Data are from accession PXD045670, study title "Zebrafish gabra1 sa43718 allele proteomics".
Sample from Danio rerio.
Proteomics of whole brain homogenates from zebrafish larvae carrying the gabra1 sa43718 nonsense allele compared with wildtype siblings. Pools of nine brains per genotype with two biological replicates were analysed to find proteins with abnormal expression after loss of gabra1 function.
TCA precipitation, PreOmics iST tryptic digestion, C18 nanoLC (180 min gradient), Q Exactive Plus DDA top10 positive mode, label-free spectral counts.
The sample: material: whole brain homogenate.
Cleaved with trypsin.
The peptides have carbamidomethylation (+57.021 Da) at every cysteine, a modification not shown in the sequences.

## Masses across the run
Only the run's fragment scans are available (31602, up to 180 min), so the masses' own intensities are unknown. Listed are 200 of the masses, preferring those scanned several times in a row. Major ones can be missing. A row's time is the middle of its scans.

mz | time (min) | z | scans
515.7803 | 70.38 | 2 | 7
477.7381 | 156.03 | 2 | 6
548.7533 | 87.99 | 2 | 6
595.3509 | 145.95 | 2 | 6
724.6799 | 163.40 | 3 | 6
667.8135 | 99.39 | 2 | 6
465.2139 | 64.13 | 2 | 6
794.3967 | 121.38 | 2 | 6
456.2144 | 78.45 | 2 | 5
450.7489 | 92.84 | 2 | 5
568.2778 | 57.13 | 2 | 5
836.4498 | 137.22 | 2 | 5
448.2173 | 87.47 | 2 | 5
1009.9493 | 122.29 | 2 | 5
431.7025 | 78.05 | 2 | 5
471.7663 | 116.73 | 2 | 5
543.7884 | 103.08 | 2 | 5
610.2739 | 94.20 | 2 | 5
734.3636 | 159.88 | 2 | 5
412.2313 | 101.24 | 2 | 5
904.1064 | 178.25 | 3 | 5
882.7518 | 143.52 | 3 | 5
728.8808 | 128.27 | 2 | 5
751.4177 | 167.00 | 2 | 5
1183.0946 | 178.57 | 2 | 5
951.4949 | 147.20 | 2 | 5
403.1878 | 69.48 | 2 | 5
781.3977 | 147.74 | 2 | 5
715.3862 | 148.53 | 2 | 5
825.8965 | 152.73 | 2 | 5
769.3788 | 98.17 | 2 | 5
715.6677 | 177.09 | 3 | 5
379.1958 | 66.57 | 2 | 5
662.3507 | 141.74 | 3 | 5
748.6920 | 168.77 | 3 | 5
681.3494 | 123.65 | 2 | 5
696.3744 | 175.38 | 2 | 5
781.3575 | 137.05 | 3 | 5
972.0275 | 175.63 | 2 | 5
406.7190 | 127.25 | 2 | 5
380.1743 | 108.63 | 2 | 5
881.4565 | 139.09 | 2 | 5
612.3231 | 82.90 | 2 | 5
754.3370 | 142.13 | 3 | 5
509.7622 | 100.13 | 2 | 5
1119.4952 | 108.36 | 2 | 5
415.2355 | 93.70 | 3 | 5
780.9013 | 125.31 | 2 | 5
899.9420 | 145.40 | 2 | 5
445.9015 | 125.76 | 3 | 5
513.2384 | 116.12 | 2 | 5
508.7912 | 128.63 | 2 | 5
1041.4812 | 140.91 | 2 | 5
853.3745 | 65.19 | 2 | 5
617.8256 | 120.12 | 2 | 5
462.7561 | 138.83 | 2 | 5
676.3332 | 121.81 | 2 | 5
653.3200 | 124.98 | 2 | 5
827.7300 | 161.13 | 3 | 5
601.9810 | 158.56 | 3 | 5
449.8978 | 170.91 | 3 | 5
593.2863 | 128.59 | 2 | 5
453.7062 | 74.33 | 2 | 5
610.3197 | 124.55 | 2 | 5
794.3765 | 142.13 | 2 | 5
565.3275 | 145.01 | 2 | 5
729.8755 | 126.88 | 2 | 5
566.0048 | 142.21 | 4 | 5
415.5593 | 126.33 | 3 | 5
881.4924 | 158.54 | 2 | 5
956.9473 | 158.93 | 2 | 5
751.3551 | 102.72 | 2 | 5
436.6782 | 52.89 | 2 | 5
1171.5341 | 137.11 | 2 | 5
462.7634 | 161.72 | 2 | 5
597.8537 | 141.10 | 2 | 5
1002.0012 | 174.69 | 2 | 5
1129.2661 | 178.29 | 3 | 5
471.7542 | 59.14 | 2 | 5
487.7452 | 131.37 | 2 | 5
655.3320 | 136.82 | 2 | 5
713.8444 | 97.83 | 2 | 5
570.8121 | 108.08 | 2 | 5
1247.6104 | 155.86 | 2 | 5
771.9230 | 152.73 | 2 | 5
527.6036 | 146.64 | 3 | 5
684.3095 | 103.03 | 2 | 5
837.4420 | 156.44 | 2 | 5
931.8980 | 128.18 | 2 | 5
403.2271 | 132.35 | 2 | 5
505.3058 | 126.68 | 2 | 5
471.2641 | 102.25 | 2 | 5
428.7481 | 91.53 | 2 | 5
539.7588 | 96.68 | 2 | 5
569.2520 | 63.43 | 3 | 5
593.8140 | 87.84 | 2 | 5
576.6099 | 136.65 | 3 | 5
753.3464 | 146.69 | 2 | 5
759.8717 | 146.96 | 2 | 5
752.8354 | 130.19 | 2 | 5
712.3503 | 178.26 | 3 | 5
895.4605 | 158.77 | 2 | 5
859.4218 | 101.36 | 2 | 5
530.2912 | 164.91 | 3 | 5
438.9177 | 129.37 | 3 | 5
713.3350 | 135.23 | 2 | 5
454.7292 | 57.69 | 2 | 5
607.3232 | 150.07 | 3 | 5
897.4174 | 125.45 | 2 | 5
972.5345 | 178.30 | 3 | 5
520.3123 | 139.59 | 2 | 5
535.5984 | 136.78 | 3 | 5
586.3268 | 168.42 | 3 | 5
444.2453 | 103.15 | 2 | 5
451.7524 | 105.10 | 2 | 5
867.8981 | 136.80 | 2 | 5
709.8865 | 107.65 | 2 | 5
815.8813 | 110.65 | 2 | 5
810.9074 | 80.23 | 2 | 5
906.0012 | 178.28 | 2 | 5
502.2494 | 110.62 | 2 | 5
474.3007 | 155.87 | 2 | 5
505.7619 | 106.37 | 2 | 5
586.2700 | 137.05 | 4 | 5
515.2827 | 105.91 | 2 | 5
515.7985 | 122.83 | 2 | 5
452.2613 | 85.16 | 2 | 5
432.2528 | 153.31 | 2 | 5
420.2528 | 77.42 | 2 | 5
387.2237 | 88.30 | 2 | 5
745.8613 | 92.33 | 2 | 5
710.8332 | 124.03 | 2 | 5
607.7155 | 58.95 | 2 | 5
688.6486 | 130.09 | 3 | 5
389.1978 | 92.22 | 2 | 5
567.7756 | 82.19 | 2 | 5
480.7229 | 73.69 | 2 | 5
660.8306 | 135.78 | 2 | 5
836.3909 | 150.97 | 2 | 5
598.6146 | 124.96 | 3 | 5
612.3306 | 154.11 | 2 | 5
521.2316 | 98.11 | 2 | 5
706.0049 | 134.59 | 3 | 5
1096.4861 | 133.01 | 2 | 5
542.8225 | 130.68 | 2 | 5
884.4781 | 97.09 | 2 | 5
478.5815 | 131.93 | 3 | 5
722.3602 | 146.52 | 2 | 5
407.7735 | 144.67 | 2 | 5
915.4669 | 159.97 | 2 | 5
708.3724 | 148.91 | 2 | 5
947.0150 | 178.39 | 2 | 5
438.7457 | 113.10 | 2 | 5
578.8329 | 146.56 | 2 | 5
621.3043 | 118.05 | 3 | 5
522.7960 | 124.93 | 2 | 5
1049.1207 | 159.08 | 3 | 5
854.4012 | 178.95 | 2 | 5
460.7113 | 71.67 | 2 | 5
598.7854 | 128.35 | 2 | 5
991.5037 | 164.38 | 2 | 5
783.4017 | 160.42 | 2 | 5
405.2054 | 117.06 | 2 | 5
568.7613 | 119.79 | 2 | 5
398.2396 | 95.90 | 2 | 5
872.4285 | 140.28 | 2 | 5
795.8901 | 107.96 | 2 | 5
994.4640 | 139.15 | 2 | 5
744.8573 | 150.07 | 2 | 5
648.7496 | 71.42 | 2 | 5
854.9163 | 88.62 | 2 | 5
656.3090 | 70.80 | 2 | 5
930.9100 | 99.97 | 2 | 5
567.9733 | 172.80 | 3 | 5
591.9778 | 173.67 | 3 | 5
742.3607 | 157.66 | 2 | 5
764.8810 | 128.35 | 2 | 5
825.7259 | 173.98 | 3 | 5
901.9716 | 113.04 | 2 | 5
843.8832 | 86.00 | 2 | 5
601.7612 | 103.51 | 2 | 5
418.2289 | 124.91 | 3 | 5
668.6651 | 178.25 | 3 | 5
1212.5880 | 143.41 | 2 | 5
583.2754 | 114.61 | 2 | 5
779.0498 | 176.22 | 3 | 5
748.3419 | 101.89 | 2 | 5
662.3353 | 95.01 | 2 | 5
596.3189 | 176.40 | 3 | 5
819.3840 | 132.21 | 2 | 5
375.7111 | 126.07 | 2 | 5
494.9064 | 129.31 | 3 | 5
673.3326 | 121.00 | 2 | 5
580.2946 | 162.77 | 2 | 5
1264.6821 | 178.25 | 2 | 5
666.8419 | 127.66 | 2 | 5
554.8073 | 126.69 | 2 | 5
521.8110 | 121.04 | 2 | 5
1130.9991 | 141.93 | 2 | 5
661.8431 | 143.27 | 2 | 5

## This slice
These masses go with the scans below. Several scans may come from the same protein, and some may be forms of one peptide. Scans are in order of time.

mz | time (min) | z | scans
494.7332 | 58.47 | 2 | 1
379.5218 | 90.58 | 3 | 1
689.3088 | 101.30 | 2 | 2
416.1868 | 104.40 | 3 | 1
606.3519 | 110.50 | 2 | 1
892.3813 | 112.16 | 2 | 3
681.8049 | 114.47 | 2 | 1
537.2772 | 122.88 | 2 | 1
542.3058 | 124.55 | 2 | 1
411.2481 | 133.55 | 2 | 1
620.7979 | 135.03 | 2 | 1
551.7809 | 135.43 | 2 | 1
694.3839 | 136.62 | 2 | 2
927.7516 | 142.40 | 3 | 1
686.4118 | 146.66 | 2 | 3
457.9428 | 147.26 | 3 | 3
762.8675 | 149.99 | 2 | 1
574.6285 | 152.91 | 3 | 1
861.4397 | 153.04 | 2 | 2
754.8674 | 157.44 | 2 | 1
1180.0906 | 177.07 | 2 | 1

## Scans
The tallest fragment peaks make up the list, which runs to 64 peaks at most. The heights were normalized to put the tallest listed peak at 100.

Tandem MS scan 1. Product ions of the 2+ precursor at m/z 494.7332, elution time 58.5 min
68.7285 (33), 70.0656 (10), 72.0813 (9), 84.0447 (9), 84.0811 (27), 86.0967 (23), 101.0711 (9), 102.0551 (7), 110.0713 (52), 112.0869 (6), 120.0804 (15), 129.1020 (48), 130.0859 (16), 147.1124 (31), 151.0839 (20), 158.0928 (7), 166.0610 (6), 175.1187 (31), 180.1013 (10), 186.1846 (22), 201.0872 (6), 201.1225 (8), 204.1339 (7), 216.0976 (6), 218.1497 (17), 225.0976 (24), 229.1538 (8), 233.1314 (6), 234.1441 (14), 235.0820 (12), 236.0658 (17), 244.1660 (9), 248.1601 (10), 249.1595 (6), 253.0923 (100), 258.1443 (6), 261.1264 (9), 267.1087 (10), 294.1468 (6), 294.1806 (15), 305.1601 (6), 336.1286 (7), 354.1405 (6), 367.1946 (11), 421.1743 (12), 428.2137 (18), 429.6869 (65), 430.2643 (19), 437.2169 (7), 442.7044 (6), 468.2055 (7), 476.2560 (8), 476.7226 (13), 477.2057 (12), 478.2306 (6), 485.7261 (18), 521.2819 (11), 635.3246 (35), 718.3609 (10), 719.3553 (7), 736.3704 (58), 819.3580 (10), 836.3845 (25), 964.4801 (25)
First choice: DHTNAQFR, probability 0.99
Source protein: NADH dehydrogenase [ubiquinone] iron-sulfur protein 3, mitochondrial (ndufs3, Q566S4)
Ions assigned: b2 253.0923, y6 736.3704, imm H 110.0713, y5 635.3246, y1 175.1187, a2 225.0976, y7-H2O^2 428.2137, parent-H2O^2 485.7261, imm F 120.0804, b2-H2O 235.0820, y4 521.2819, y6-H2O 718.3609, imm Q 101.0711, imm Q-NH3 84.0447, y1-NH3 158.0928, y7^2 437.2169, b3-H2O 336.1286, b3 354.1405, y2-NH3 305.1601, imm R-NH3 112.0869

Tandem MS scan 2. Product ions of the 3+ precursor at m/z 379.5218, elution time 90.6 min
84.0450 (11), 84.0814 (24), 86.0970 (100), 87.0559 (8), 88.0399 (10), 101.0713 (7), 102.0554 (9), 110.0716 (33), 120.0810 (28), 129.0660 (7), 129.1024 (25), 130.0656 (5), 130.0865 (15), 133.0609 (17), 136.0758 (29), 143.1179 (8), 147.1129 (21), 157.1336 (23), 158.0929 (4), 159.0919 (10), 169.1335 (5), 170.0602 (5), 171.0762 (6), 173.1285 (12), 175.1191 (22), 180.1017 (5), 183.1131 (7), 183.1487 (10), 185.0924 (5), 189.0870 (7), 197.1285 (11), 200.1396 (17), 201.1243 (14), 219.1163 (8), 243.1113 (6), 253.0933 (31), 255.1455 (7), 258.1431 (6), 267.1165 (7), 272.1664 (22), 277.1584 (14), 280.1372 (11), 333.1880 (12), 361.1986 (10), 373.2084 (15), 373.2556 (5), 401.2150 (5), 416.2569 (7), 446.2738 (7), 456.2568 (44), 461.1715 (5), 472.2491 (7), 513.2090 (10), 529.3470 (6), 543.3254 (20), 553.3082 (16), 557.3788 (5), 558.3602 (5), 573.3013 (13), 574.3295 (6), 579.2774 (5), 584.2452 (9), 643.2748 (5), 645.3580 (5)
First choice: HDPYAPPSPR, probability 0.99
Source protein: RNA-binding protein 14 (zgc:77262, Q6P0G2)
Ions assigned: y4 456.2568, imm H 110.0716, b2 253.0933, imm Y 136.0758, y1 175.1191, y5 553.3082, y5^2 277.1584, b4 513.2090, imm D 88.0399, b5 584.2452, y2-NH3 255.1455, y1-NH3 158.0929

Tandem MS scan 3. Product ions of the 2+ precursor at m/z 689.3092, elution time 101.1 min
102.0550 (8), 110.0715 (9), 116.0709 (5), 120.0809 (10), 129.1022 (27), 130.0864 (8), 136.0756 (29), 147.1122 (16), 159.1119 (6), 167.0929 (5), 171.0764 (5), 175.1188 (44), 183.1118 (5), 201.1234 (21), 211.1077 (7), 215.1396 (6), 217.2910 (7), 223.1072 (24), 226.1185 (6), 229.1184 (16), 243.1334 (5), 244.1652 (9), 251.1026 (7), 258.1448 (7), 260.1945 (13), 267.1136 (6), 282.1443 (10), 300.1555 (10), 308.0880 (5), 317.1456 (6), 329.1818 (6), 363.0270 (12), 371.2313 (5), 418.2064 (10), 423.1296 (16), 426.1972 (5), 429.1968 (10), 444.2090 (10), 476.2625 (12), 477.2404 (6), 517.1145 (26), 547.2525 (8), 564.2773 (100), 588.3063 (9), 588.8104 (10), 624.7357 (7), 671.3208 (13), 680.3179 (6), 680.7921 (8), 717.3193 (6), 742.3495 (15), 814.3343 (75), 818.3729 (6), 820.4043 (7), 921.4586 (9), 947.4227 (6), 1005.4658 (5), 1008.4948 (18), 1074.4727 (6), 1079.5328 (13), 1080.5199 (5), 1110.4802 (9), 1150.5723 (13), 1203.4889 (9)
First choice: SYYERDPYER, probability 0.98
Source protein: RNA-binding protein 14 (zgc:77262, Q6P0G2)
Ions assigned: y4 564.2773, b6 814.3343, y1 175.1188, imm Y 136.0756, a2 223.1072, y6^2 418.2064, y8-NH3 1110.4802, b9 1203.4889, y4-NH3 547.2525, parent-NH3^2 680.7921, imm E 102.0550, b2 251.1026, y6-NH3 818.3729, y7-NH3 947.4227
Looks chimeric with: EVAASTETLQSSR/2 at m/z 689.84, with b2 229.1184, b3 300.1555, y4 477.2404, y8 921.4586, y9 1008.4948, y10 1079.5328, y11 1150.5723

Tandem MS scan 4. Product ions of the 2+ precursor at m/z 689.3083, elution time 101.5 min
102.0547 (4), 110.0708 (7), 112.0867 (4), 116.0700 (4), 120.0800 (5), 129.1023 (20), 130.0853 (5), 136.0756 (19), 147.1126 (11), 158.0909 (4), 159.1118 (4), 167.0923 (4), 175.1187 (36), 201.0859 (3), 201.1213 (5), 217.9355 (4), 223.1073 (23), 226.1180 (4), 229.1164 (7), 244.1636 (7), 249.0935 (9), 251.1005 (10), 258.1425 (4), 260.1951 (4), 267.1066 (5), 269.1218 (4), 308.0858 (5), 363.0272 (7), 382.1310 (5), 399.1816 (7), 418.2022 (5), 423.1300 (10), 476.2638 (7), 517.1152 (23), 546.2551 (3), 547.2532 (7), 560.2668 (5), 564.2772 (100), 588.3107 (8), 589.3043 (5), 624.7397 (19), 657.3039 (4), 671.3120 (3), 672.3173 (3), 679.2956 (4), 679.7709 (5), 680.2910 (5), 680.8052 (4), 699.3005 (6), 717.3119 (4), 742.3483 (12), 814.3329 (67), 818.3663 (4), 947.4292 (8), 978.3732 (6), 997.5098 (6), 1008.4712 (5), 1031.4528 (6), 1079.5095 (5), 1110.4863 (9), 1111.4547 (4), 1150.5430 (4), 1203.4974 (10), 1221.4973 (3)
Same precursor as scan 3 and at about the same time. The peaks in common include scan 3's b2, b6, b9, y1, y4 and y6^2.
First choice: SYYERDPYER, probability 0.99
Source protein: RNA-binding protein 14 (zgc:77262, Q6P0G2)
Ions assigned: y4 564.2772, b6 814.3329, y1 175.1187, a2 223.1073, imm Y 136.0756, b9 1203.4974, b2 251.1005, y8-NH3 1110.4863, y7-NH3 947.4292, y4-NH3 547.2532, b5 699.3005, parent-H2O^2 680.2910, y6^2 418.2022, imm E 102.0547, y1-NH3 158.0909, y6-NH3 818.3663, parent-NH3^2 680.8052, imm R-NH3 112.0867, y5 679.2956, y4-H2O 546.2551, a5 671.3120

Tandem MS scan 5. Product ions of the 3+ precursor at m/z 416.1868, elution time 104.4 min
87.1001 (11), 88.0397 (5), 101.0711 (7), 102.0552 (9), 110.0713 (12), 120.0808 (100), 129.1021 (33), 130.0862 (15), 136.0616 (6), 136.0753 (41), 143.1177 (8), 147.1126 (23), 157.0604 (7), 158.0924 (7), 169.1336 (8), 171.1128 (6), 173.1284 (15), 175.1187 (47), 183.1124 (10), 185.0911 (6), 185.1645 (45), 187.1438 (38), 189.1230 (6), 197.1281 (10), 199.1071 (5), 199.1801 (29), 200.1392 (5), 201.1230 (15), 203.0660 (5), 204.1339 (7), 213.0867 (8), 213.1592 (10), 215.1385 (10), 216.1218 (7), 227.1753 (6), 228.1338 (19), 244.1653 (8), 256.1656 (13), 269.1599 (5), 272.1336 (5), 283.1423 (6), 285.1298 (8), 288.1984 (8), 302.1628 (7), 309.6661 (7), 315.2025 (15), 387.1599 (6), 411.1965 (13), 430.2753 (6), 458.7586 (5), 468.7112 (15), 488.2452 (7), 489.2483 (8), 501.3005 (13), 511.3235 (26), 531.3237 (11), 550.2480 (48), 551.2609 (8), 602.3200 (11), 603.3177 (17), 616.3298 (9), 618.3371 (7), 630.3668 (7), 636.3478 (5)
First choice: FYDRDPYDR, probability 0.75
Source protein: RNA-binding protein 14 (zgc:77262, Q6P0G2), if the peptide is right
Ions assigned: imm F 120.0808, y8^2 550.2480, y1 175.1187, imm Y 136.0753, y7^2 468.7112, y6^2 411.1965, y1-NH3 158.0924, a2 283.1423, int. DRD 387.1599, imm D 88.0397, y2-H2O 272.1336

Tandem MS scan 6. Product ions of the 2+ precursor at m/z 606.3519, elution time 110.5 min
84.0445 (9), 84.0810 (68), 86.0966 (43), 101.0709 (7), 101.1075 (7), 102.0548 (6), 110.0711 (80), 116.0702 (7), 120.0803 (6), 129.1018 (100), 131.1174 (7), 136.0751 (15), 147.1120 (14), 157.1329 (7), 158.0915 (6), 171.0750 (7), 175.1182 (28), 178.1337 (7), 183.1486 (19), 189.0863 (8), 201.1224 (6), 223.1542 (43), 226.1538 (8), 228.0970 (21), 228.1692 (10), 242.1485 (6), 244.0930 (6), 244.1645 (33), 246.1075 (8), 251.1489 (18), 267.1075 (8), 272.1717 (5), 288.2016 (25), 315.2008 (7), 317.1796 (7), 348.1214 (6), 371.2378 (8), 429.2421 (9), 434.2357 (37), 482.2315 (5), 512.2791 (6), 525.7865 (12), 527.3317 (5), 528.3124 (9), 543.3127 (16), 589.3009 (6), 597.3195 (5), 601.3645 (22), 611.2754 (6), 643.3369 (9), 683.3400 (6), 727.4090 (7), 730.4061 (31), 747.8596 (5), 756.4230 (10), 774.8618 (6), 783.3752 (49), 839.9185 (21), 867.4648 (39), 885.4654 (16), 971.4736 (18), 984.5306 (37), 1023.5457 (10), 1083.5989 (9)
First choice: KVVEIDVNAPK, probability 0.99
Source protein: Pdgfa-associated protein 1a (pdap1a, Q7SZD2)
Ions assigned: y1-H2O 129.1018, imm K-NH3 84.0810, imm L/I 86.0966, y9 984.5306, y2 244.1645, y8 885.4654, y1 147.1120, y7 756.4230, b2 228.1692, y10 1083.5989, y6 643.3369, y4 429.2421, imm E-H2O 84.0445, y5 528.3124, y2-H2O 226.1538, y3 315.2008, a1 101.1075, imm E 102.0548

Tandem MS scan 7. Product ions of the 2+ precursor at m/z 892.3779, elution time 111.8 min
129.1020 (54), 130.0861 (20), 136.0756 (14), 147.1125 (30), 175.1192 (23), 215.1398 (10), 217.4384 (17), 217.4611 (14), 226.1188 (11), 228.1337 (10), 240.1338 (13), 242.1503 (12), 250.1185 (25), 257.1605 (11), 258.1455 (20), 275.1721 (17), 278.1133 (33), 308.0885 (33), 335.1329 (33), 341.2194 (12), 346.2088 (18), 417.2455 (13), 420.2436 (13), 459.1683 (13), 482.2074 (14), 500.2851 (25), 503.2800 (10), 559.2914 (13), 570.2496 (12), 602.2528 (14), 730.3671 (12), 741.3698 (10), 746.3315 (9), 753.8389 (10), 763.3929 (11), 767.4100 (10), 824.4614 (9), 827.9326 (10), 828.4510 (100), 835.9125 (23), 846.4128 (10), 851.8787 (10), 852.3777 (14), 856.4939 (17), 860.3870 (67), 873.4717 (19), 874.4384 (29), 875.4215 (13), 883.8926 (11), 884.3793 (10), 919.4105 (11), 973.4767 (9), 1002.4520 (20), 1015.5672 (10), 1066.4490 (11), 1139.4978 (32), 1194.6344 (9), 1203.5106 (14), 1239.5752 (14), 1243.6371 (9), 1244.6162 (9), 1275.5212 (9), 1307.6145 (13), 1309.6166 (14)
First choice: NYGFVHM(+15.99)DEEEAAQK, probability 0.90
Source protein: RNA-binding protein 14 (zgc:77262, Q6P0G2)
Ions assigned: parent-CH4SO^2 860.3870, y1-H2O 129.1020, b2 278.1133, b3 335.1329, y10-CH4SO 1139.4978, y1 147.1125, a2 250.1185, y2-NH3 258.1455, y1-NH3 130.0861, y3 346.2088, y2 275.1721, imm Y 136.0756, y10^2 602.2528, b4 482.2074, y10 1203.5106, y4 417.2455, y10-CH4SO^2 570.2496, y9 1066.4490, y8 919.4105, y2-H2O 257.1605, y13^2 753.8389

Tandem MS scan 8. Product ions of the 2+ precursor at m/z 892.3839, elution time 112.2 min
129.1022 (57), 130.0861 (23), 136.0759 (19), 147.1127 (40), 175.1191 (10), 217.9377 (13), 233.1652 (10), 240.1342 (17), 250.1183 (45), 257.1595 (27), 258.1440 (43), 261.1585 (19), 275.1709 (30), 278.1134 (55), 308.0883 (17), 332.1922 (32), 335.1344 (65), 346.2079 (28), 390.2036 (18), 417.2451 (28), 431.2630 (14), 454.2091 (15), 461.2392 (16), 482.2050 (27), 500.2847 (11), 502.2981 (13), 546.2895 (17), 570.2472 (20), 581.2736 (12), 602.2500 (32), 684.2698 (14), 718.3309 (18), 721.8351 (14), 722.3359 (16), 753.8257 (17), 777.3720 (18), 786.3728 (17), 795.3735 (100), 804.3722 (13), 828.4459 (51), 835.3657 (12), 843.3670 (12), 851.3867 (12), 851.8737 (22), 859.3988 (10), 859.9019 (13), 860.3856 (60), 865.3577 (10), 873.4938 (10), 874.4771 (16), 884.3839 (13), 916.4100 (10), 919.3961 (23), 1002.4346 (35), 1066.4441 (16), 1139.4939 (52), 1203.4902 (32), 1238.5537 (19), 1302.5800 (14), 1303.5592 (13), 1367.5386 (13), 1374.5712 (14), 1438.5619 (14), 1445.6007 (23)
Same precursor as scan 7 and at about the same time. Recurring here: that scan's y2, y3, y4, y8, y9, y10, y10^2 and y13^2.
First choice: NYGFVHM(+15.99)DEEEAAQK, probability 0.99
Source protein: RNA-binding protein 14 (zgc:77262, Q6P0G2)
Ions assigned: b3 335.1344, parent-CH4SO^2 860.3856, y1-H2O 129.1022, b2 278.1134, y10-CH4SO 1139.4939, a2 250.1183, y2-NH3 258.1440, y1 147.1127, y9-CH4SO 1002.4346, y10^2 602.2500, y10 1203.4902, y2 275.1709, y4 417.2451, y3 346.2079, y2-H2O 257.1595, b4 482.2050, y1-NH3 130.0861, b13-CH4SO 1445.6007, y8 919.3961, y10-CH4SO^2 570.2472, imm Y 136.0759, b6 718.3309, y13^2 753.8257, y5 546.2895, y7-H2O 786.3728, y9 1066.4441, y13-CH4SO^2+i 722.3359, a4 454.2091, b11^2 684.2698, y13-CH4SO^2 721.8351, y11 1302.5800, b12 1438.5619, y7 804.3722, b11 1367.5386, b5 581.2736, y14^2 835.3657, b7 865.3577

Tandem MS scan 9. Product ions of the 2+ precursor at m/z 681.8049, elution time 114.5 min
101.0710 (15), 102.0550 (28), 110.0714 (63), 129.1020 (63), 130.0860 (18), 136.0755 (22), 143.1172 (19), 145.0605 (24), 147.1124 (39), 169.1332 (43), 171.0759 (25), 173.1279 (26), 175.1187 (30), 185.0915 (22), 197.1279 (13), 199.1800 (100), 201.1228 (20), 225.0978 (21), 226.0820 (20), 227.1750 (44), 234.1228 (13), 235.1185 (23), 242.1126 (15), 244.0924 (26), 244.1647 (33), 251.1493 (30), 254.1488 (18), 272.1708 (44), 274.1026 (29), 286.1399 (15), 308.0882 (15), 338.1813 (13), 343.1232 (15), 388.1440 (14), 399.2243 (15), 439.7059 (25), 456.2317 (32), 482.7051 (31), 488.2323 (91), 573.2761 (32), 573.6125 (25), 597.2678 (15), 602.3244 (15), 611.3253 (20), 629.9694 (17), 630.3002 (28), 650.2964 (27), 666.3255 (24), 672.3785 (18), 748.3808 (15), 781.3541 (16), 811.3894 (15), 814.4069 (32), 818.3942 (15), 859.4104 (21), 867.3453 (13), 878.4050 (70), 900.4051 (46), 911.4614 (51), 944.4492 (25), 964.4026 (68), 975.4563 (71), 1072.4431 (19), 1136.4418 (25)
First choice: SGENPPDGFM(+15.99)APK, probability 0.99
Source protein: Bifunctional 3'-phosphoadenosine 5'-phosphosulfate synthase 2a (papss2a, A0JPF3)
Ions assigned: y9^2 488.2323, y9 975.4563, y8 878.4050, y1-H2O 129.1020, y9-CH4SO 911.4614, y1 147.1124, y2 244.1647, y8-CH4SO 814.4069, y9-CH4SO^2 456.2317, b3 274.1026, imm E 102.0550, y8^2 439.7059, y6 666.3255, b2 145.0605, y1-NH3 130.0860, y7 781.3541, y6-CH4SO 602.3244, b4 388.1440

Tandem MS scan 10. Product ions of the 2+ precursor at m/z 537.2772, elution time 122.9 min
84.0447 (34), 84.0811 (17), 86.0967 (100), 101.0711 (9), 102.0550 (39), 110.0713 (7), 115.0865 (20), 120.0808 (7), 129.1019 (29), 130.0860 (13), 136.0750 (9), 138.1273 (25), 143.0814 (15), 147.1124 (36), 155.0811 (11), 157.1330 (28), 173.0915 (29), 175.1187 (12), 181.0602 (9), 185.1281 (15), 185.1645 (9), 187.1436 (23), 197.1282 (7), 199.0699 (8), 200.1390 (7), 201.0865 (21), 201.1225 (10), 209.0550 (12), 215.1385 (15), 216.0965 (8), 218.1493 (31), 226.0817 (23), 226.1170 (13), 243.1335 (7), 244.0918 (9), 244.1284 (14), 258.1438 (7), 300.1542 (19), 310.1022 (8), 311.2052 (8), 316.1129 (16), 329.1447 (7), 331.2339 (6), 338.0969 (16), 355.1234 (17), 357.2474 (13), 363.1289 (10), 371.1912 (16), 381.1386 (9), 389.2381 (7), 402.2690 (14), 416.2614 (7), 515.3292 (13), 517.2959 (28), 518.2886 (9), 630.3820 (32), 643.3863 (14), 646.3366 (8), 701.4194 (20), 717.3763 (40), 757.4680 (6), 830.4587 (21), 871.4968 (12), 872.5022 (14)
First choice: ENEALDAIAK, probability 0.99
Source protein: RNA-binding protein 14 (zgc:77262, Q6P0G2)
Ions assigned: imm L/I 86.0967, a1 102.0550, y1 147.1124, imm E-H2O 84.0447, y6 630.3820, y2 218.1493, y1-H2O 129.1019, y5 517.2959, b2-H2O 226.0817, y8 830.4587, y7 701.4194, int. ALD 300.1542, imm K-NH3 84.0811, b3-H2O 355.1234, int. ALDA 371.1912, y4 402.2690, y1-NH3 130.0860, y2-NH3 201.1225, b2 244.0918, a2 216.0965, y2-H2O 200.1390, y3 331.2339

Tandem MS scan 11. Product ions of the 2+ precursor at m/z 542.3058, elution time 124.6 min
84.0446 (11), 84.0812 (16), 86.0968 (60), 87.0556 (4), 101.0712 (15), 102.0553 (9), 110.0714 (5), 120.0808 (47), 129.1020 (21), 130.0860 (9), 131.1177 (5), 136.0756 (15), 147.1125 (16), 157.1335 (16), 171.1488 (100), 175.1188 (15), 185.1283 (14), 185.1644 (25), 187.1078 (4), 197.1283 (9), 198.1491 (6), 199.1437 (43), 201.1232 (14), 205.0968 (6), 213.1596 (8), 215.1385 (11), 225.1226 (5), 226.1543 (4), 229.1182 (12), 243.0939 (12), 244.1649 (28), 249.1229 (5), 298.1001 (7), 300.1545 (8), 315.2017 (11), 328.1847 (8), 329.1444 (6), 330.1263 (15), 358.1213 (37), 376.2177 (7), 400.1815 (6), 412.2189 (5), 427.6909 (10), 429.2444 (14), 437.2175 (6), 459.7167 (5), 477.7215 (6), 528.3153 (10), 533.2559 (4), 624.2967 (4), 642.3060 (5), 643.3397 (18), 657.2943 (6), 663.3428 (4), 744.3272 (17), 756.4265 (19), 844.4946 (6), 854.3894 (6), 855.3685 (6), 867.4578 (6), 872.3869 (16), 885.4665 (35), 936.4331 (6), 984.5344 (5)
Against scan 6, the neutral mass is about 128.09 Da lighter. Recurring here: scan 6's y2, y3, y4, y5, y6, y7, y8 and y9.
First choice: VVEIDVNAPK, probability 0.99
Source protein: Pdgfa-associated protein 1a (pdap1a, Q7SZD2)
Ions assigned: a2 171.1488, imm L/I 86.0968, b2 199.1437, y8 885.4665, y2 244.1649, y1-H2O 129.1020, y7 756.4265, y6 643.3397, imm K-NH3 84.0812, y1 147.1125, int. VE-CO 201.1232, y4 429.2444, int. VE 229.1182, y3 315.2017, imm E-H2O 84.0446, y5 528.3153, imm E 102.0553, y1-NH3 130.0860, b3 328.1847, y8-H2O 867.4578, int. DVNA 400.1815, int. DVN 329.1444, y4-NH3 412.2189, y9 984.5344, y2-H2O 226.1543, imm N 87.0556

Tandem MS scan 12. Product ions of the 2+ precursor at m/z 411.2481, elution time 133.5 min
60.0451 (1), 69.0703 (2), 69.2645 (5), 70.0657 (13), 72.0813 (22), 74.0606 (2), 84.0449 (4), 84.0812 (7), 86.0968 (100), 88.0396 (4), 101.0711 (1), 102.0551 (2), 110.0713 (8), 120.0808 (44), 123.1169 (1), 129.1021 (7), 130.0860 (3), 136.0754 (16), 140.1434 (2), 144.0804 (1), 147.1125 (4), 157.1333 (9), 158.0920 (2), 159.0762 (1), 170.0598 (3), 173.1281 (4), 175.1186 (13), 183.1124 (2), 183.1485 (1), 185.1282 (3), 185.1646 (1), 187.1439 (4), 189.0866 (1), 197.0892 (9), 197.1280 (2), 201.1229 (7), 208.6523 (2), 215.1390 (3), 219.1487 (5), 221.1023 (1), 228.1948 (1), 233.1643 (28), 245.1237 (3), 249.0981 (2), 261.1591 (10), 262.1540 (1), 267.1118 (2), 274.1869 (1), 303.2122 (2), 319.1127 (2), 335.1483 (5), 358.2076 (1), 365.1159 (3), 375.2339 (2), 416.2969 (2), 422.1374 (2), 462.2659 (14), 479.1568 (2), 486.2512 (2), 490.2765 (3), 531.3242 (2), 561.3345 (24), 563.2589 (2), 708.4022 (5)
First choice: IFVSLSR, probability 0.95
Source protein: RNA-binding protein 14 (zgc:77262, Q6P0G2)
Ions assigned: imm L/I 86.0968, imm F 120.0808, a2 233.1643, y5 561.3345, imm V 72.0813, y4 462.2659, y1 175.1186, b2 261.1591, int. SL 201.1229, y6 708.4022, int. SL-CO 173.1281, y2-NH3 245.1237, y1-NH3 158.0920, y3 375.2339, int. SL-H2O 183.1124, y3-NH3 358.2076, imm S 60.0451

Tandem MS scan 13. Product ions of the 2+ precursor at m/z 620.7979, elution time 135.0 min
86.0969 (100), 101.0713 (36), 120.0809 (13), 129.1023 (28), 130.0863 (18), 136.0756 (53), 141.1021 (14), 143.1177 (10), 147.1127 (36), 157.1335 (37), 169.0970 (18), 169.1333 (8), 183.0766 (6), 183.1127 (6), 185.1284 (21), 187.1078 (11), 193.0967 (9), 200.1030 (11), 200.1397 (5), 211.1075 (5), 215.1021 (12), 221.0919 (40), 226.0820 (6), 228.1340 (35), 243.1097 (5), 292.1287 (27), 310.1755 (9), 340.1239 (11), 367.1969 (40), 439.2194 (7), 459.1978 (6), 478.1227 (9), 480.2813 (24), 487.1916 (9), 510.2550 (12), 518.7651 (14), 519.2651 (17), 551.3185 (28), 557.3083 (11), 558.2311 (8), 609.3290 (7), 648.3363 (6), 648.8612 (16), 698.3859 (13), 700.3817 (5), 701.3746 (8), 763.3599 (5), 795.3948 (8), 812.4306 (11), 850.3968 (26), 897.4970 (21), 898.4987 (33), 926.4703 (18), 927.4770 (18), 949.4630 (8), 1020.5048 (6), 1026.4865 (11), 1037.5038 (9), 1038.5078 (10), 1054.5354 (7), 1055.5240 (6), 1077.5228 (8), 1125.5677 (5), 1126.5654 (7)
First choice: YGAVSDCDILK, probability 0.99
Source protein: RNA-binding protein 14 (zgc:77262, Q6P0G2)
Ions assigned: imm L/I 86.0969, imm Y 136.0756, b2 221.0919, y1 147.1127, int. GAV 228.1340, y1-H2O 129.1023, b3 292.1287, y7 850.3968, y1-NH3 130.0863, a2 193.0967, int. SDCD 478.1227, y8 949.4630, y10 1077.5228, y9 1020.5048, y5 648.3363, y6 763.3599
Looks chimeric with: LAQNNFALGYK/2 at m/z 619.83, with b2 185.1284, y2 310.1755, y3 367.1969, y4 480.2813, y5 551.3185, y6 698.3859, y7 812.4306, y8 926.4703, y9 1054.5354, y10 1125.5677

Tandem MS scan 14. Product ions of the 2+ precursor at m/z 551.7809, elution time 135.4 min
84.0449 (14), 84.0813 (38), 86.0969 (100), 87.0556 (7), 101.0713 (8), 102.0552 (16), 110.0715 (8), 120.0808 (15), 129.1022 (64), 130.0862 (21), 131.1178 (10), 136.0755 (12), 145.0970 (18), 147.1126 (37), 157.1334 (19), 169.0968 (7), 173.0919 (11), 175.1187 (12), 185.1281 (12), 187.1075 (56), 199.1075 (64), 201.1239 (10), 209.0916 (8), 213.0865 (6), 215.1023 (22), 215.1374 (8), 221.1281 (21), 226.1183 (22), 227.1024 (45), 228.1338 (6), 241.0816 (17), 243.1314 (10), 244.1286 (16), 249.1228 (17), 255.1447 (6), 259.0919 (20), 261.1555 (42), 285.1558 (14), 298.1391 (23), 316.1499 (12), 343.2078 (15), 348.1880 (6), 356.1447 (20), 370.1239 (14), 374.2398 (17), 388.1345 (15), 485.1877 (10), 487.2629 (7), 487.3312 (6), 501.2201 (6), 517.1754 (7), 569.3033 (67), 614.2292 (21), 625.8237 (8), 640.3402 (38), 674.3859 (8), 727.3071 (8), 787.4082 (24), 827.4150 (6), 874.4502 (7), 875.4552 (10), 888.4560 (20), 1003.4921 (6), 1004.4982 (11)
First choice: DVTFAPEAPR, probability 0.99
Source protein: Serine/threonine-protein phosphatase 6 regulatory subunit 3 isoform X1 (ppp6r3, A0AC58IUF1)
Ions assigned: y5 569.3033, a2 187.1075, y6 640.3402, y7 787.4082, b3-H2O 298.1391, b2 215.1023, y8 888.4560, imm E 102.0552, imm F 120.0808, y3 343.2078, imm E-H2O 84.0449, y5^2 285.1558, b3 316.1499, y1 175.1187, y2-NH3 255.1447

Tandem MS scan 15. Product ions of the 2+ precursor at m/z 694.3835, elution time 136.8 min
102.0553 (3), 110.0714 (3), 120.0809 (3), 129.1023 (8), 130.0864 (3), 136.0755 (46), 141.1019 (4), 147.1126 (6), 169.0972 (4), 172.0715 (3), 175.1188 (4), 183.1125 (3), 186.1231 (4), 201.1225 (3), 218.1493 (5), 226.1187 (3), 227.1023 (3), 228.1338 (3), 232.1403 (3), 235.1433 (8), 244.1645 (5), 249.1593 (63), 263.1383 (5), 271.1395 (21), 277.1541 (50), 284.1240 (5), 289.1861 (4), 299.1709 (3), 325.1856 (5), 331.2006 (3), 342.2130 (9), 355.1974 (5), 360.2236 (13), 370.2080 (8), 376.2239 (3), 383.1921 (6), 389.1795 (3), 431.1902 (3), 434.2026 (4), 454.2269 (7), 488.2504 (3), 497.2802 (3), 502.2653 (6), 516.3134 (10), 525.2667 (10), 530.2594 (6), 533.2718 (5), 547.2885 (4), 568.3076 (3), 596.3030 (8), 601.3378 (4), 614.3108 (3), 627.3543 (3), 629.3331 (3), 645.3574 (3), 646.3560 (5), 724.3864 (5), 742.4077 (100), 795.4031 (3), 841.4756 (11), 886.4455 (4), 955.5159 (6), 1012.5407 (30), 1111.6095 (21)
First choice: IYVGNVPEGVAAAK, probability 0.99
Source protein: RNA-binding protein 14 (zgc:77262, Q6P0G2)
Ions assigned: y8 742.4077, a2 249.1593, b2 277.1541, imm Y 136.0755, y11 1012.5407, y12 1111.6095, int. VGN 271.1395, y4 360.2236, y9 841.4756, y6 516.3134, int. PEGVAA 525.2667, y4-H2O 342.2130, y1-H2O 129.1023, int. YV-CO 235.1433, int. VGNV 370.2080, int. PEGVA 454.2269, int. VPEG 383.1921, y10 955.5159, b5-NH3 530.2594, y1 147.1126, int. YV 263.1383, y2 218.1493, b6 646.3560, int. PEG 284.1240, y3 289.1861, int. YVGN 434.2026, b5 547.2885, int. GVA 228.1338, y1-NH3 130.0864, y2-NH3 201.1225, int. GVAA 299.1709, b3 376.2239, int. GN 172.0715, imm E 102.0553, b6-NH3 629.3331, y7 645.3574, int. PE 227.1023

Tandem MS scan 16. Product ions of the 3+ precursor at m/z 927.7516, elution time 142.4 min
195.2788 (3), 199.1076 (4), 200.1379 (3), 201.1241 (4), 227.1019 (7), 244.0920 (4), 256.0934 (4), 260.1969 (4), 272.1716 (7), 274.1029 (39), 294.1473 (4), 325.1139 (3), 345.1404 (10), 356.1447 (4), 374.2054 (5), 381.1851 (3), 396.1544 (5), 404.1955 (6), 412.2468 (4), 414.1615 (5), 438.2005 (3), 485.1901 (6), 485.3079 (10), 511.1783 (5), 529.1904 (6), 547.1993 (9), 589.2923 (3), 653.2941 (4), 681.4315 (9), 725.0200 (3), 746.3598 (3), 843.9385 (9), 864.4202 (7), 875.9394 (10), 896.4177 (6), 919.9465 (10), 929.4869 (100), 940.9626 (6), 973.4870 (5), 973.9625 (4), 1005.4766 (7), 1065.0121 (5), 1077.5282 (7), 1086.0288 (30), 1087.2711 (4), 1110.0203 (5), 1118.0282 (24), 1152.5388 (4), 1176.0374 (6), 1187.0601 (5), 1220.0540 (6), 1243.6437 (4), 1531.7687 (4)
First choice: TGDASDPEEEPVSDRITETVTNGSM(+15.99)K, probability 0.90
Source protein: Serine/threonine-protein phosphatase 6 regulatory subunit 3 isoform X1 (ppp6r3, A0AC58IUF1)
Ions assigned: b3 274.1029, y20-CH4SO^2 1086.0288, y20^2 1118.0282, b4 345.1404, y16^2 875.9394, y16-CH4SO^2 843.9385, b6 547.1993, b6-H2O 529.1904, int. PEEE 485.1901, y4-CH4SO 374.2054, b5-H2O 414.1615, int. GDA 244.0920, b3-H2O 256.0934, int. PEE 356.1447, y2 294.1473, y6 653.2941, y4 438.2005, y6-CH4SO 589.2923, y3 381.1851

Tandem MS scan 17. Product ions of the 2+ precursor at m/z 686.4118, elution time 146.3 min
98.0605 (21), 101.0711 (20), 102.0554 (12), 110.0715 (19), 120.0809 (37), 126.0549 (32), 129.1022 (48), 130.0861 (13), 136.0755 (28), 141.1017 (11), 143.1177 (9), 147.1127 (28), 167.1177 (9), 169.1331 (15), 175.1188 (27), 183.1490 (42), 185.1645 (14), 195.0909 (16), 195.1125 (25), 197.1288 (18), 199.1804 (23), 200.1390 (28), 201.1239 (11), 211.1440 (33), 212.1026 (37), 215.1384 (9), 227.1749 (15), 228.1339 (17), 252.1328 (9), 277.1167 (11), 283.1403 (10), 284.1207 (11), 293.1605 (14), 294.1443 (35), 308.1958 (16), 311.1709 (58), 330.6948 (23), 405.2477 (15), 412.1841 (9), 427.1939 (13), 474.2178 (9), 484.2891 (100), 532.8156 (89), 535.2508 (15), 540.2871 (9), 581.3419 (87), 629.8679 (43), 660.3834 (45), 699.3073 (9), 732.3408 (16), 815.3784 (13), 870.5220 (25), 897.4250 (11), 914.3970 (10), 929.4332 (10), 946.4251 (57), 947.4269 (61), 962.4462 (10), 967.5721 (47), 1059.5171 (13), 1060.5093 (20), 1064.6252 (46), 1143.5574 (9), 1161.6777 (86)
First choice: IPPPPPLPPPPPR, probability 0.99
Source protein: RNA-binding protein 14 (zgc:77262, Q6P0G2)
Ions assigned: y9^2 484.2891, y10^2 532.8156, y11^2 581.3419, y11 1161.6777, y9 967.5721, y10 1064.6252, y6 660.3834, y12^2 629.8679, a2 183.1490, b2 211.1440, y1 175.1188, y8 870.5220, int. PP 195.1125, y6^2 330.6948, b3 308.1958, b4 405.2477, int. PP-CO 167.1177

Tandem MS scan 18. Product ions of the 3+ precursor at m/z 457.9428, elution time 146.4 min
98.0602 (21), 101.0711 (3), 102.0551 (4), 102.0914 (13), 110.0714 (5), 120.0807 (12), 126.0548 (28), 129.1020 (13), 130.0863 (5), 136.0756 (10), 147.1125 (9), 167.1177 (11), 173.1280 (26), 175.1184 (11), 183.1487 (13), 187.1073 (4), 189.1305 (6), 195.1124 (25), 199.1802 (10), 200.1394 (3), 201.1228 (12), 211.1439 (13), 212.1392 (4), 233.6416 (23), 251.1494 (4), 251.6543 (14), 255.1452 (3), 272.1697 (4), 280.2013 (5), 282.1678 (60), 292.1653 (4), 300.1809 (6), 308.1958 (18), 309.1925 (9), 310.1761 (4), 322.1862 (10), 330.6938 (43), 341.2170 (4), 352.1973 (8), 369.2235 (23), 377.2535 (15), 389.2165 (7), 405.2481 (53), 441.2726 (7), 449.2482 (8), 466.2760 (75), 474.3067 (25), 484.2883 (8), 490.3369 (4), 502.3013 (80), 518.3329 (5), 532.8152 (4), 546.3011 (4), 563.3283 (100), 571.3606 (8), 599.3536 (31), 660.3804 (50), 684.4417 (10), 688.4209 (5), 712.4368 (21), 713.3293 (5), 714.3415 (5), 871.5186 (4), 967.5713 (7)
Same neutral mass as scan 17, at another charge and at about the same time. Shared peaks include that scan's b3, b4, y1, y6, y6^2, y9, y9^2 and y10^2.
First choice: IPPPPPLPPPPPR, probability 0.95
Source protein: RNA-binding protein 14 (zgc:77262, Q6P0G2)
Ions assigned: y5 563.3283, b5 502.3013, y4 466.2760, y5^2 282.1678, b4 405.2481, y6 660.3804, y6^2 330.6938, b6 599.3536, a5 474.3067, int. PP 195.1124, y4^2 233.6416, y3 369.2235, b7 712.4368, b3 308.1958, a4 377.2535, a2 183.1487, b2 211.1439, y1 175.1184, int. PP-CO 167.1177, a7 684.4417, y4-NH3 449.2482, a6 571.3606, y3-NH3 352.1973, y9^2 484.2883, int. PPPP 389.2165, y9 967.5713, a3 280.2013, int. PPP 292.1653, y10^2 532.8152, y2 272.1697, y5-NH3 546.3011, y2-NH3 255.1452

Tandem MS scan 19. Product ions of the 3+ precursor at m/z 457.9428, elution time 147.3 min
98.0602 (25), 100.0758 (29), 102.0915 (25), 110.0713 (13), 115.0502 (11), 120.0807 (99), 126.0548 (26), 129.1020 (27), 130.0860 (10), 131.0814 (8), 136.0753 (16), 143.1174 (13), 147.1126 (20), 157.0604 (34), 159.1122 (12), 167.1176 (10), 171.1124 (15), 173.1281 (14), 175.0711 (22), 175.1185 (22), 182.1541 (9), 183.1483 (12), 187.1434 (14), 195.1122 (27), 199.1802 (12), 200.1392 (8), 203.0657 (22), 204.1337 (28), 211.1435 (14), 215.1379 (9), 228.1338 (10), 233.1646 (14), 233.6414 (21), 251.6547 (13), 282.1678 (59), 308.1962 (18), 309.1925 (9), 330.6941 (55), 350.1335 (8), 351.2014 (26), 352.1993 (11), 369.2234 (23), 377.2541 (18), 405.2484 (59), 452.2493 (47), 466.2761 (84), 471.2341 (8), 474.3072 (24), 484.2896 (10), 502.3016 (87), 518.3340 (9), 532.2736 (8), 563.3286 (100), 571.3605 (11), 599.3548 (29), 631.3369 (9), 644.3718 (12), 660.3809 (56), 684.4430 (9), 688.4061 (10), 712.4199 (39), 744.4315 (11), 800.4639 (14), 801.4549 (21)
The same precursor as scan 18. Recurring here: scan 18's y3, y4, y4^2, y5, y5^2, y6, y6^2 and y9^2.
First choice: IPPPPPLPPPPPR, probability 0.99
Source protein: RNA-binding protein 14 (zgc:77262, Q6P0G2)
Ions assigned: y5 563.3286, b5 502.3016, y4 466.2761, b4 405.2484, y5^2 282.1678, y6 660.3809, y6^2 330.6941, b6 599.3548, int. PP 195.1122, a5 474.3072, y3 369.2234, y1 175.1185, y4^2 233.6414, b3 308.1962, a4 377.2541, b2 211.1435, a2 183.1483, y3-NH3 352.1993, a6 571.3605, int. PP-CO 167.1176, y9^2 484.2896

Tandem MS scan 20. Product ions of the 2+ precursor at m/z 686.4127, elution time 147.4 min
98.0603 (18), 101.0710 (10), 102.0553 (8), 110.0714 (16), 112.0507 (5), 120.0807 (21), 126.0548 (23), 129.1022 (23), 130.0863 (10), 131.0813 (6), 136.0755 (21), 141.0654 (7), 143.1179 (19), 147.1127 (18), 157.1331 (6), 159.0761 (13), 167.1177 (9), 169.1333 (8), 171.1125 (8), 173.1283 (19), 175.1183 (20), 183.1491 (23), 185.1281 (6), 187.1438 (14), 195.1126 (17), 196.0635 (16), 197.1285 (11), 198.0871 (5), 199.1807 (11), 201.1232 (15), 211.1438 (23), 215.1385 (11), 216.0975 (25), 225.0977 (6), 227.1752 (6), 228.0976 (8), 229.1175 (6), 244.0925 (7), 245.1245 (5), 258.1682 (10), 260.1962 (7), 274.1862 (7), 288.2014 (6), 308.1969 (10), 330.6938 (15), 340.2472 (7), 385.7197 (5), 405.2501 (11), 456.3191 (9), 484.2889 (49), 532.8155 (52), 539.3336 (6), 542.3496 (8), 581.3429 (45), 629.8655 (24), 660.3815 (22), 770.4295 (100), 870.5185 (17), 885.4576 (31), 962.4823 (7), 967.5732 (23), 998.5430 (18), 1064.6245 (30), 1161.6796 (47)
Same precursor as scan 17. Shared peaks include scan 17's y8, y9, y9^2, y10, y10^2, y11, y11^2 and y12^2.
First choice: IPPPPPLPPPPPR, probability 0.99
Source protein: RNA-binding protein 14 (zgc:77262, Q6P0G2)
Ions assigned: y10^2 532.8155, y9^2 484.2889, y11 1161.6796, y11^2 581.3429, y10 1064.6245, y12^2 629.8655, b2 211.1438, a2 183.1491, y9 967.5732, y6 660.3815, y1 175.1183, y8 870.5185, y6^2 330.6938, b4 405.2501, b3 308.1969

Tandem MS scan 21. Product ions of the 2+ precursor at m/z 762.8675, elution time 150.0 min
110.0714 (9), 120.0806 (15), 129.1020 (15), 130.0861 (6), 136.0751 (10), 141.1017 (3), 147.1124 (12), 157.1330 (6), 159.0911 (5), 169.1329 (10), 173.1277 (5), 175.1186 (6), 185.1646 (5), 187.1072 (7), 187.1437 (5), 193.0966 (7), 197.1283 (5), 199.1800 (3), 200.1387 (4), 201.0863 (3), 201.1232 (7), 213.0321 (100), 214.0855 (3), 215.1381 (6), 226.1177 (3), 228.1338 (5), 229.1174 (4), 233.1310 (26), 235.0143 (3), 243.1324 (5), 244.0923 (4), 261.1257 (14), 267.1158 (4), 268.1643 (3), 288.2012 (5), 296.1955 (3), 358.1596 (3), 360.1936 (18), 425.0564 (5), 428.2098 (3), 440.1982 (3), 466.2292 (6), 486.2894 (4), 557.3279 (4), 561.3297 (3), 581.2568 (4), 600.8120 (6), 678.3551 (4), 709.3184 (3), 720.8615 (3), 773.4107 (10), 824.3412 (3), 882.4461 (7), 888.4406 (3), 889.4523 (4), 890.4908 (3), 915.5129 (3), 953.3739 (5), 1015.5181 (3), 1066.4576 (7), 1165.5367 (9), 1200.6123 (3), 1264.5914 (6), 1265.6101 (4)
First choice: M(+15.99)IVVIEDQDGFDK, probability 0.99
Source protein: Thioredoxin (txna, Q7ZUI4)
Ions assigned: a2 233.1310, b3 360.1936, imm F 120.0806, y1-H2O 129.1020, b2 261.1257, y1 147.1124, y10 1165.5367, y9 1066.4576, y11 1264.5914, y4 466.2292, y1-NH3 130.0861, y8 953.3739, b2-CH4SO 197.1283, y5 581.2568, b3-CH4SO 296.1955, y6 709.3184, y7 824.3412, int. IED 358.1596

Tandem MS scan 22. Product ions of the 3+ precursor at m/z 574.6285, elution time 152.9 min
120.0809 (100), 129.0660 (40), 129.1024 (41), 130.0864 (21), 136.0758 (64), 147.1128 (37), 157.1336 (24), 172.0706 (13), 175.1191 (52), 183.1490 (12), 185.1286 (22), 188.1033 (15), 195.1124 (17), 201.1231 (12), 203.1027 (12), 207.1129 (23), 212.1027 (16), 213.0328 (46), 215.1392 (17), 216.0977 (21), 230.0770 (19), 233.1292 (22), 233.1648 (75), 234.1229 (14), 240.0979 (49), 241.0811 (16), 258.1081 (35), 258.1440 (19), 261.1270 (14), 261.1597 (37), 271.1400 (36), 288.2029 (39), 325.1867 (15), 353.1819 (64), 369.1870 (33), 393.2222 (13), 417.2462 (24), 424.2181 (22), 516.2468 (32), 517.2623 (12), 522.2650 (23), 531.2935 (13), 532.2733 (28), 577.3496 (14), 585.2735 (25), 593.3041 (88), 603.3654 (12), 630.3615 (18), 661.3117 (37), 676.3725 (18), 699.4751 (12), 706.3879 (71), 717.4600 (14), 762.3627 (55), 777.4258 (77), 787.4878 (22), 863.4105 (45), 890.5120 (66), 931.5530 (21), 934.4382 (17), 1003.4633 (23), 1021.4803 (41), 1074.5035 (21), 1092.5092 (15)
First choice: IFVGNVASATTEDELR, probability 0.99
Source protein: RNA-binding protein 14 (zgc:77262, Q6P0G2)
Ions assigned: imm F 120.0809, a2 233.1648, y6 762.3627, y1 175.1191, y7 863.4105, y9 1021.4803, y2 288.2029, y5 661.3117, b2 261.1597, int. VGN 271.1400, y4 532.2733, b4 417.2462, y9-H2O 1003.4633, y10-H2O 1074.5035, int. VAS 258.1440, b6 630.3615, y10 1092.5092, b5 531.2935
Looks chimeric with: EQLAIAEFAR/2 at m/z 574.31, with b2 258.1081, y3 393.2222, y4 522.2650, y5 593.3041, y6 706.3879, y7 777.4258, y8 890.5120

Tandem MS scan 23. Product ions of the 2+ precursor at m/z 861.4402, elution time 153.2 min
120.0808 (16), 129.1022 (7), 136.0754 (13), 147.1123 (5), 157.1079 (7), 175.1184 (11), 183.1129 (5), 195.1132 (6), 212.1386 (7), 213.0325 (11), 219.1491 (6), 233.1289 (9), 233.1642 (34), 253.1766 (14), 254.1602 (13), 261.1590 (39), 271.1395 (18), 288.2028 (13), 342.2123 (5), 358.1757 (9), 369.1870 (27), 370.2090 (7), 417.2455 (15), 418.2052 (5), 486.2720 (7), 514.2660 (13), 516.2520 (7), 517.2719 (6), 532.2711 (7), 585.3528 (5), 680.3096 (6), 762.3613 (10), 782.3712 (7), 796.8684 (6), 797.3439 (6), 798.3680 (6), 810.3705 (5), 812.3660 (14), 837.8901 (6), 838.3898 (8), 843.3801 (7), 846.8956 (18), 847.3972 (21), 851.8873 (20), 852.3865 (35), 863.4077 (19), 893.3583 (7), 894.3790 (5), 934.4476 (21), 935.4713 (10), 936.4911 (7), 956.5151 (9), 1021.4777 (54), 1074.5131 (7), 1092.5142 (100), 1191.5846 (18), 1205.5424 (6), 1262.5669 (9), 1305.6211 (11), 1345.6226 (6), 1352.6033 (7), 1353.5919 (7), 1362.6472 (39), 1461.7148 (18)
Same neutral mass as scan 22, at another charge and at about the same time. Shared peaks include that scan's b4, y1, y2, y4, y6, y7, y9 and y10.
First choice: IFVGNVASATTEDELR, probability 0.99
Source protein: RNA-binding protein 14 (zgc:77262, Q6P0G2)
Ions assigned: y10 1092.5142, y9 1021.4777, y13 1362.6472, b2 261.1590, a2 233.1642, y8 934.4476, y7 863.4077, y11 1191.5846, y14 1461.7148, int. VGN 271.1395, imm F 120.0808, b4 417.2455, b5-NH3 514.2660, y2 288.2028, y1 175.1184, b13 1305.6211, y6 762.3613, int. VGNV 370.2090, y10-H2O 1074.5131, y4 532.2711, y1-H2O 157.1079, y13-NH3 1345.6226, int. FVGN 418.2052

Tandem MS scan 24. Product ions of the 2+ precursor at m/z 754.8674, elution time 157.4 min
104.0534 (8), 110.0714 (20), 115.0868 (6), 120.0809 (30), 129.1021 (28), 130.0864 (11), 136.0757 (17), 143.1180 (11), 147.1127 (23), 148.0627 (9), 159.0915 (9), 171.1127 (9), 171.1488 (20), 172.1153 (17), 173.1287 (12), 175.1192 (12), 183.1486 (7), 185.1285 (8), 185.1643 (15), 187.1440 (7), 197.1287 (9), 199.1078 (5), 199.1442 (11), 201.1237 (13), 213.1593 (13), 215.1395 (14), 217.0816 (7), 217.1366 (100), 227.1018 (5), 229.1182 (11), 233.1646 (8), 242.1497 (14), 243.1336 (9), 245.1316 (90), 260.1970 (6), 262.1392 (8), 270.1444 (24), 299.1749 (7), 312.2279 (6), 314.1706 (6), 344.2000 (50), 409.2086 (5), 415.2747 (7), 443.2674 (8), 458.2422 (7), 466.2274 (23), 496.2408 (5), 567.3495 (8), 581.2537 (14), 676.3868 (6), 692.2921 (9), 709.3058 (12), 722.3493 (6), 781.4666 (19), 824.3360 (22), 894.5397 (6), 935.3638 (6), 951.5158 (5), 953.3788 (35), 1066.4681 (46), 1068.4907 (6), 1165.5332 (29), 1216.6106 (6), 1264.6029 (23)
Against scan 21, the neutral mass is about 16.00 Da lighter. Recurring here: that scan's y4, y5, y6, y7, y8, y9, y10 and y11. Moved by the same mass: scan 21's b2 to 245.1316, b3 to 344.2000.
First choice: MIVVIEDQDGFDK, probability 0.99
Source protein: Thioredoxin (txna, Q7ZUI4)
Ions assigned: a2 217.1366, b2 245.1316, b3 344.2000, y9 1066.4681, y8 953.3788, imm F 120.0809, y10 1165.5332, y1-H2O 129.1021, y4 466.2274, y1 147.1127, y11 1264.6029, y7 824.3360, int. VV-CO 171.1488, int. IV-CO 185.1643, y5 581.2537, int. IE-CO 215.1395, int. IV 213.1593, y6 709.3058, int. VV 199.1442, y1-NH3 130.0864, y6-NH3 692.2921, int. IE 243.1336, y2 262.1392, b4 443.2674, imm M 104.0534, a4 415.2747, int. IVV 312.2279, y8-H2O 935.3638, y3 409.2086

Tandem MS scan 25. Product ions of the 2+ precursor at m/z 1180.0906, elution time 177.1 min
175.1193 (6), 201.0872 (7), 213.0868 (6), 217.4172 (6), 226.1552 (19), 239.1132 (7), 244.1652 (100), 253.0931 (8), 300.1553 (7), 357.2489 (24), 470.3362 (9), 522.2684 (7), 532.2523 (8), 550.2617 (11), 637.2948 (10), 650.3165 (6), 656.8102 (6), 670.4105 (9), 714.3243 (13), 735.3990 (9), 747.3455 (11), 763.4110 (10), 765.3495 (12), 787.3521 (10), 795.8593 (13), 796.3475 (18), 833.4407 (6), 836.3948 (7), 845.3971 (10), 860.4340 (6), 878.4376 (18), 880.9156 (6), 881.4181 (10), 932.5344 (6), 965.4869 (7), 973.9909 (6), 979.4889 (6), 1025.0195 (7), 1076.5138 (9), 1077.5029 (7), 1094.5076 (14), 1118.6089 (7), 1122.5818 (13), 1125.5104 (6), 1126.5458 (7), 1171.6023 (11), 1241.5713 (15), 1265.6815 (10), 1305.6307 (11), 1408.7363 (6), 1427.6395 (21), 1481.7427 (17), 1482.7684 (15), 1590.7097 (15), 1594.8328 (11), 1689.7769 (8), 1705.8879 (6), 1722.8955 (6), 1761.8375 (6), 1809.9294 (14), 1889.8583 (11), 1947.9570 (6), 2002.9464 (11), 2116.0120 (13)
First choice: DPVTHSQLSEFGEYVAEILPK, probability 0.99
Source protein: NADH dehydrogenase [ubiquinone] iron-sulfur protein 3, mitochondrial (ndufs3, Q566S4)
Ions assigned: y2 244.1652, y3 357.2489, b13 1427.6395, y2-H2O 226.1552, b8 878.4376, y13 1481.7427, b14 1590.7097, b11 1241.5713, b10 1094.5076, y16 1809.9294, y20^2 1122.5818, b14^2 795.8593, b19 2116.0120, b13^2 714.3243, b7 765.3495, b17 1889.8583, y14 1594.8328, b18 2002.9464, b7-H2O 747.3455, b5 550.2617, b15^2 845.3971, y11 1265.6815, b6 637.2948, b16^2+i 881.4181, b14-NH3^2 787.3521, y4 470.3362, b10-H2O 1076.5138, y6 670.4105, b5-H2O 532.2523, b15 1689.7769, int. AE 201.0872, b15-H2O^2 836.3948, y10 1118.6089, int. TH 239.1132, b10-NH3 1077.5029, int. VAE 300.1553, a5 522.2684, y15 1722.8955, y15-NH3 1705.8879, y17^2 973.9909, b2 213.0868, b16^2 880.9156, b8-H2O 860.4340, y8 932.5344

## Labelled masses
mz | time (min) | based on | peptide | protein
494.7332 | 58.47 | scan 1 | DHTNAQFR | ndufs3
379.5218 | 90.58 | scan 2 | HDPYAPPSPR | RNA-binding protein 14 (Q6P0G2)
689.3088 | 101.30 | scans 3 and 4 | SYYERDPYER | RNA-binding protein 14 (Q6P0G2)
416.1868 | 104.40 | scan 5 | FYDRDPYDR (uncertain) | RNA-binding protein 14 (Q6P0G2), if the peptide is right
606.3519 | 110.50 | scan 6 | KVVEIDVNAPK | pdap1a
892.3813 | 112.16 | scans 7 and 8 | NYGFVHM(+15.99)DEEEAAQK | RNA-binding protein 14 (Q6P0G2)
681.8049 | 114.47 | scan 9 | SGENPPDGFM(+15.99)APK | papss2a
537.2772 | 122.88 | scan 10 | ENEALDAIAK | RNA-binding protein 14 (Q6P0G2)
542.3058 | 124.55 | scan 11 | VVEIDVNAPK | pdap1a
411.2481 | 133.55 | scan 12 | IFVSLSR | RNA-binding protein 14 (Q6P0G2)
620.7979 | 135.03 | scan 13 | YGAVSDCDILK | RNA-binding protein 14 (Q6P0G2)
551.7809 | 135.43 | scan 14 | DVTFAPEAPR | ppp6r3
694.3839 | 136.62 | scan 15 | IYVGNVPEGVAAAK | RNA-binding protein 14 (Q6P0G2)
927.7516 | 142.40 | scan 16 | TGDASDPEEEPVSDRITETVTNGSM(+15.99)K | ppp6r3
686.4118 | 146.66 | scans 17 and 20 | IPPPPPLPPPPPR | RNA-binding protein 14 (Q6P0G2)
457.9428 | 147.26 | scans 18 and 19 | IPPPPPLPPPPPR | RNA-binding protein 14 (Q6P0G2)
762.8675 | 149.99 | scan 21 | M(+15.99)IVVIEDQDGFDK | txna
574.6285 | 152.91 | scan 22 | IFVGNVASATTEDELR | RNA-binding protein 14 (Q6P0G2)
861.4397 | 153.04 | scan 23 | IFVGNVASATTEDELR | RNA-binding protein 14 (Q6P0G2)
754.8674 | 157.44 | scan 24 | MIVVIEDQDGFDK | txna
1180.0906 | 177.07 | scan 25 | DPVTHSQLSEFGEYVAEILPK | ndufs3

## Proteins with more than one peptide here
- Scans 1 and 25: 2 peptides of NADH dehydrogenase [ubiquinone] iron-sulfur protein 3, mitochondrial (ndufs3, Q566S4). These scans cover residues 44-64 and 95-102 of its 255 residues.
- Scans 2, 3, 4, 7, 8, 10, 12, 13, 15, 17, 18, 19, 20, 22 and 23: 9 peptides of RNA-binding protein 14 (zgc:77262, Q6P0G2). These scans cover residues 4-19, 25-50, 80-93, 121-130, 141-147, 194-216 and 220-229 of its 331 residues. Scan 5 may belong here too.
- Scans 6 and 11: 2 peptides of Pdgfa-associated protein 1a (pdap1a, Q7SZD2). These scans cover residues 80-90 of its 158 residues.
- Scans 14 and 16: 2 peptides of Serine/threonine-protein phosphatase 6 regulatory subunit 3 isoform X1 (ppp6r3, A0AC58IUF1). These scans cover residues 634-643 and 798-823 of its 928 residues.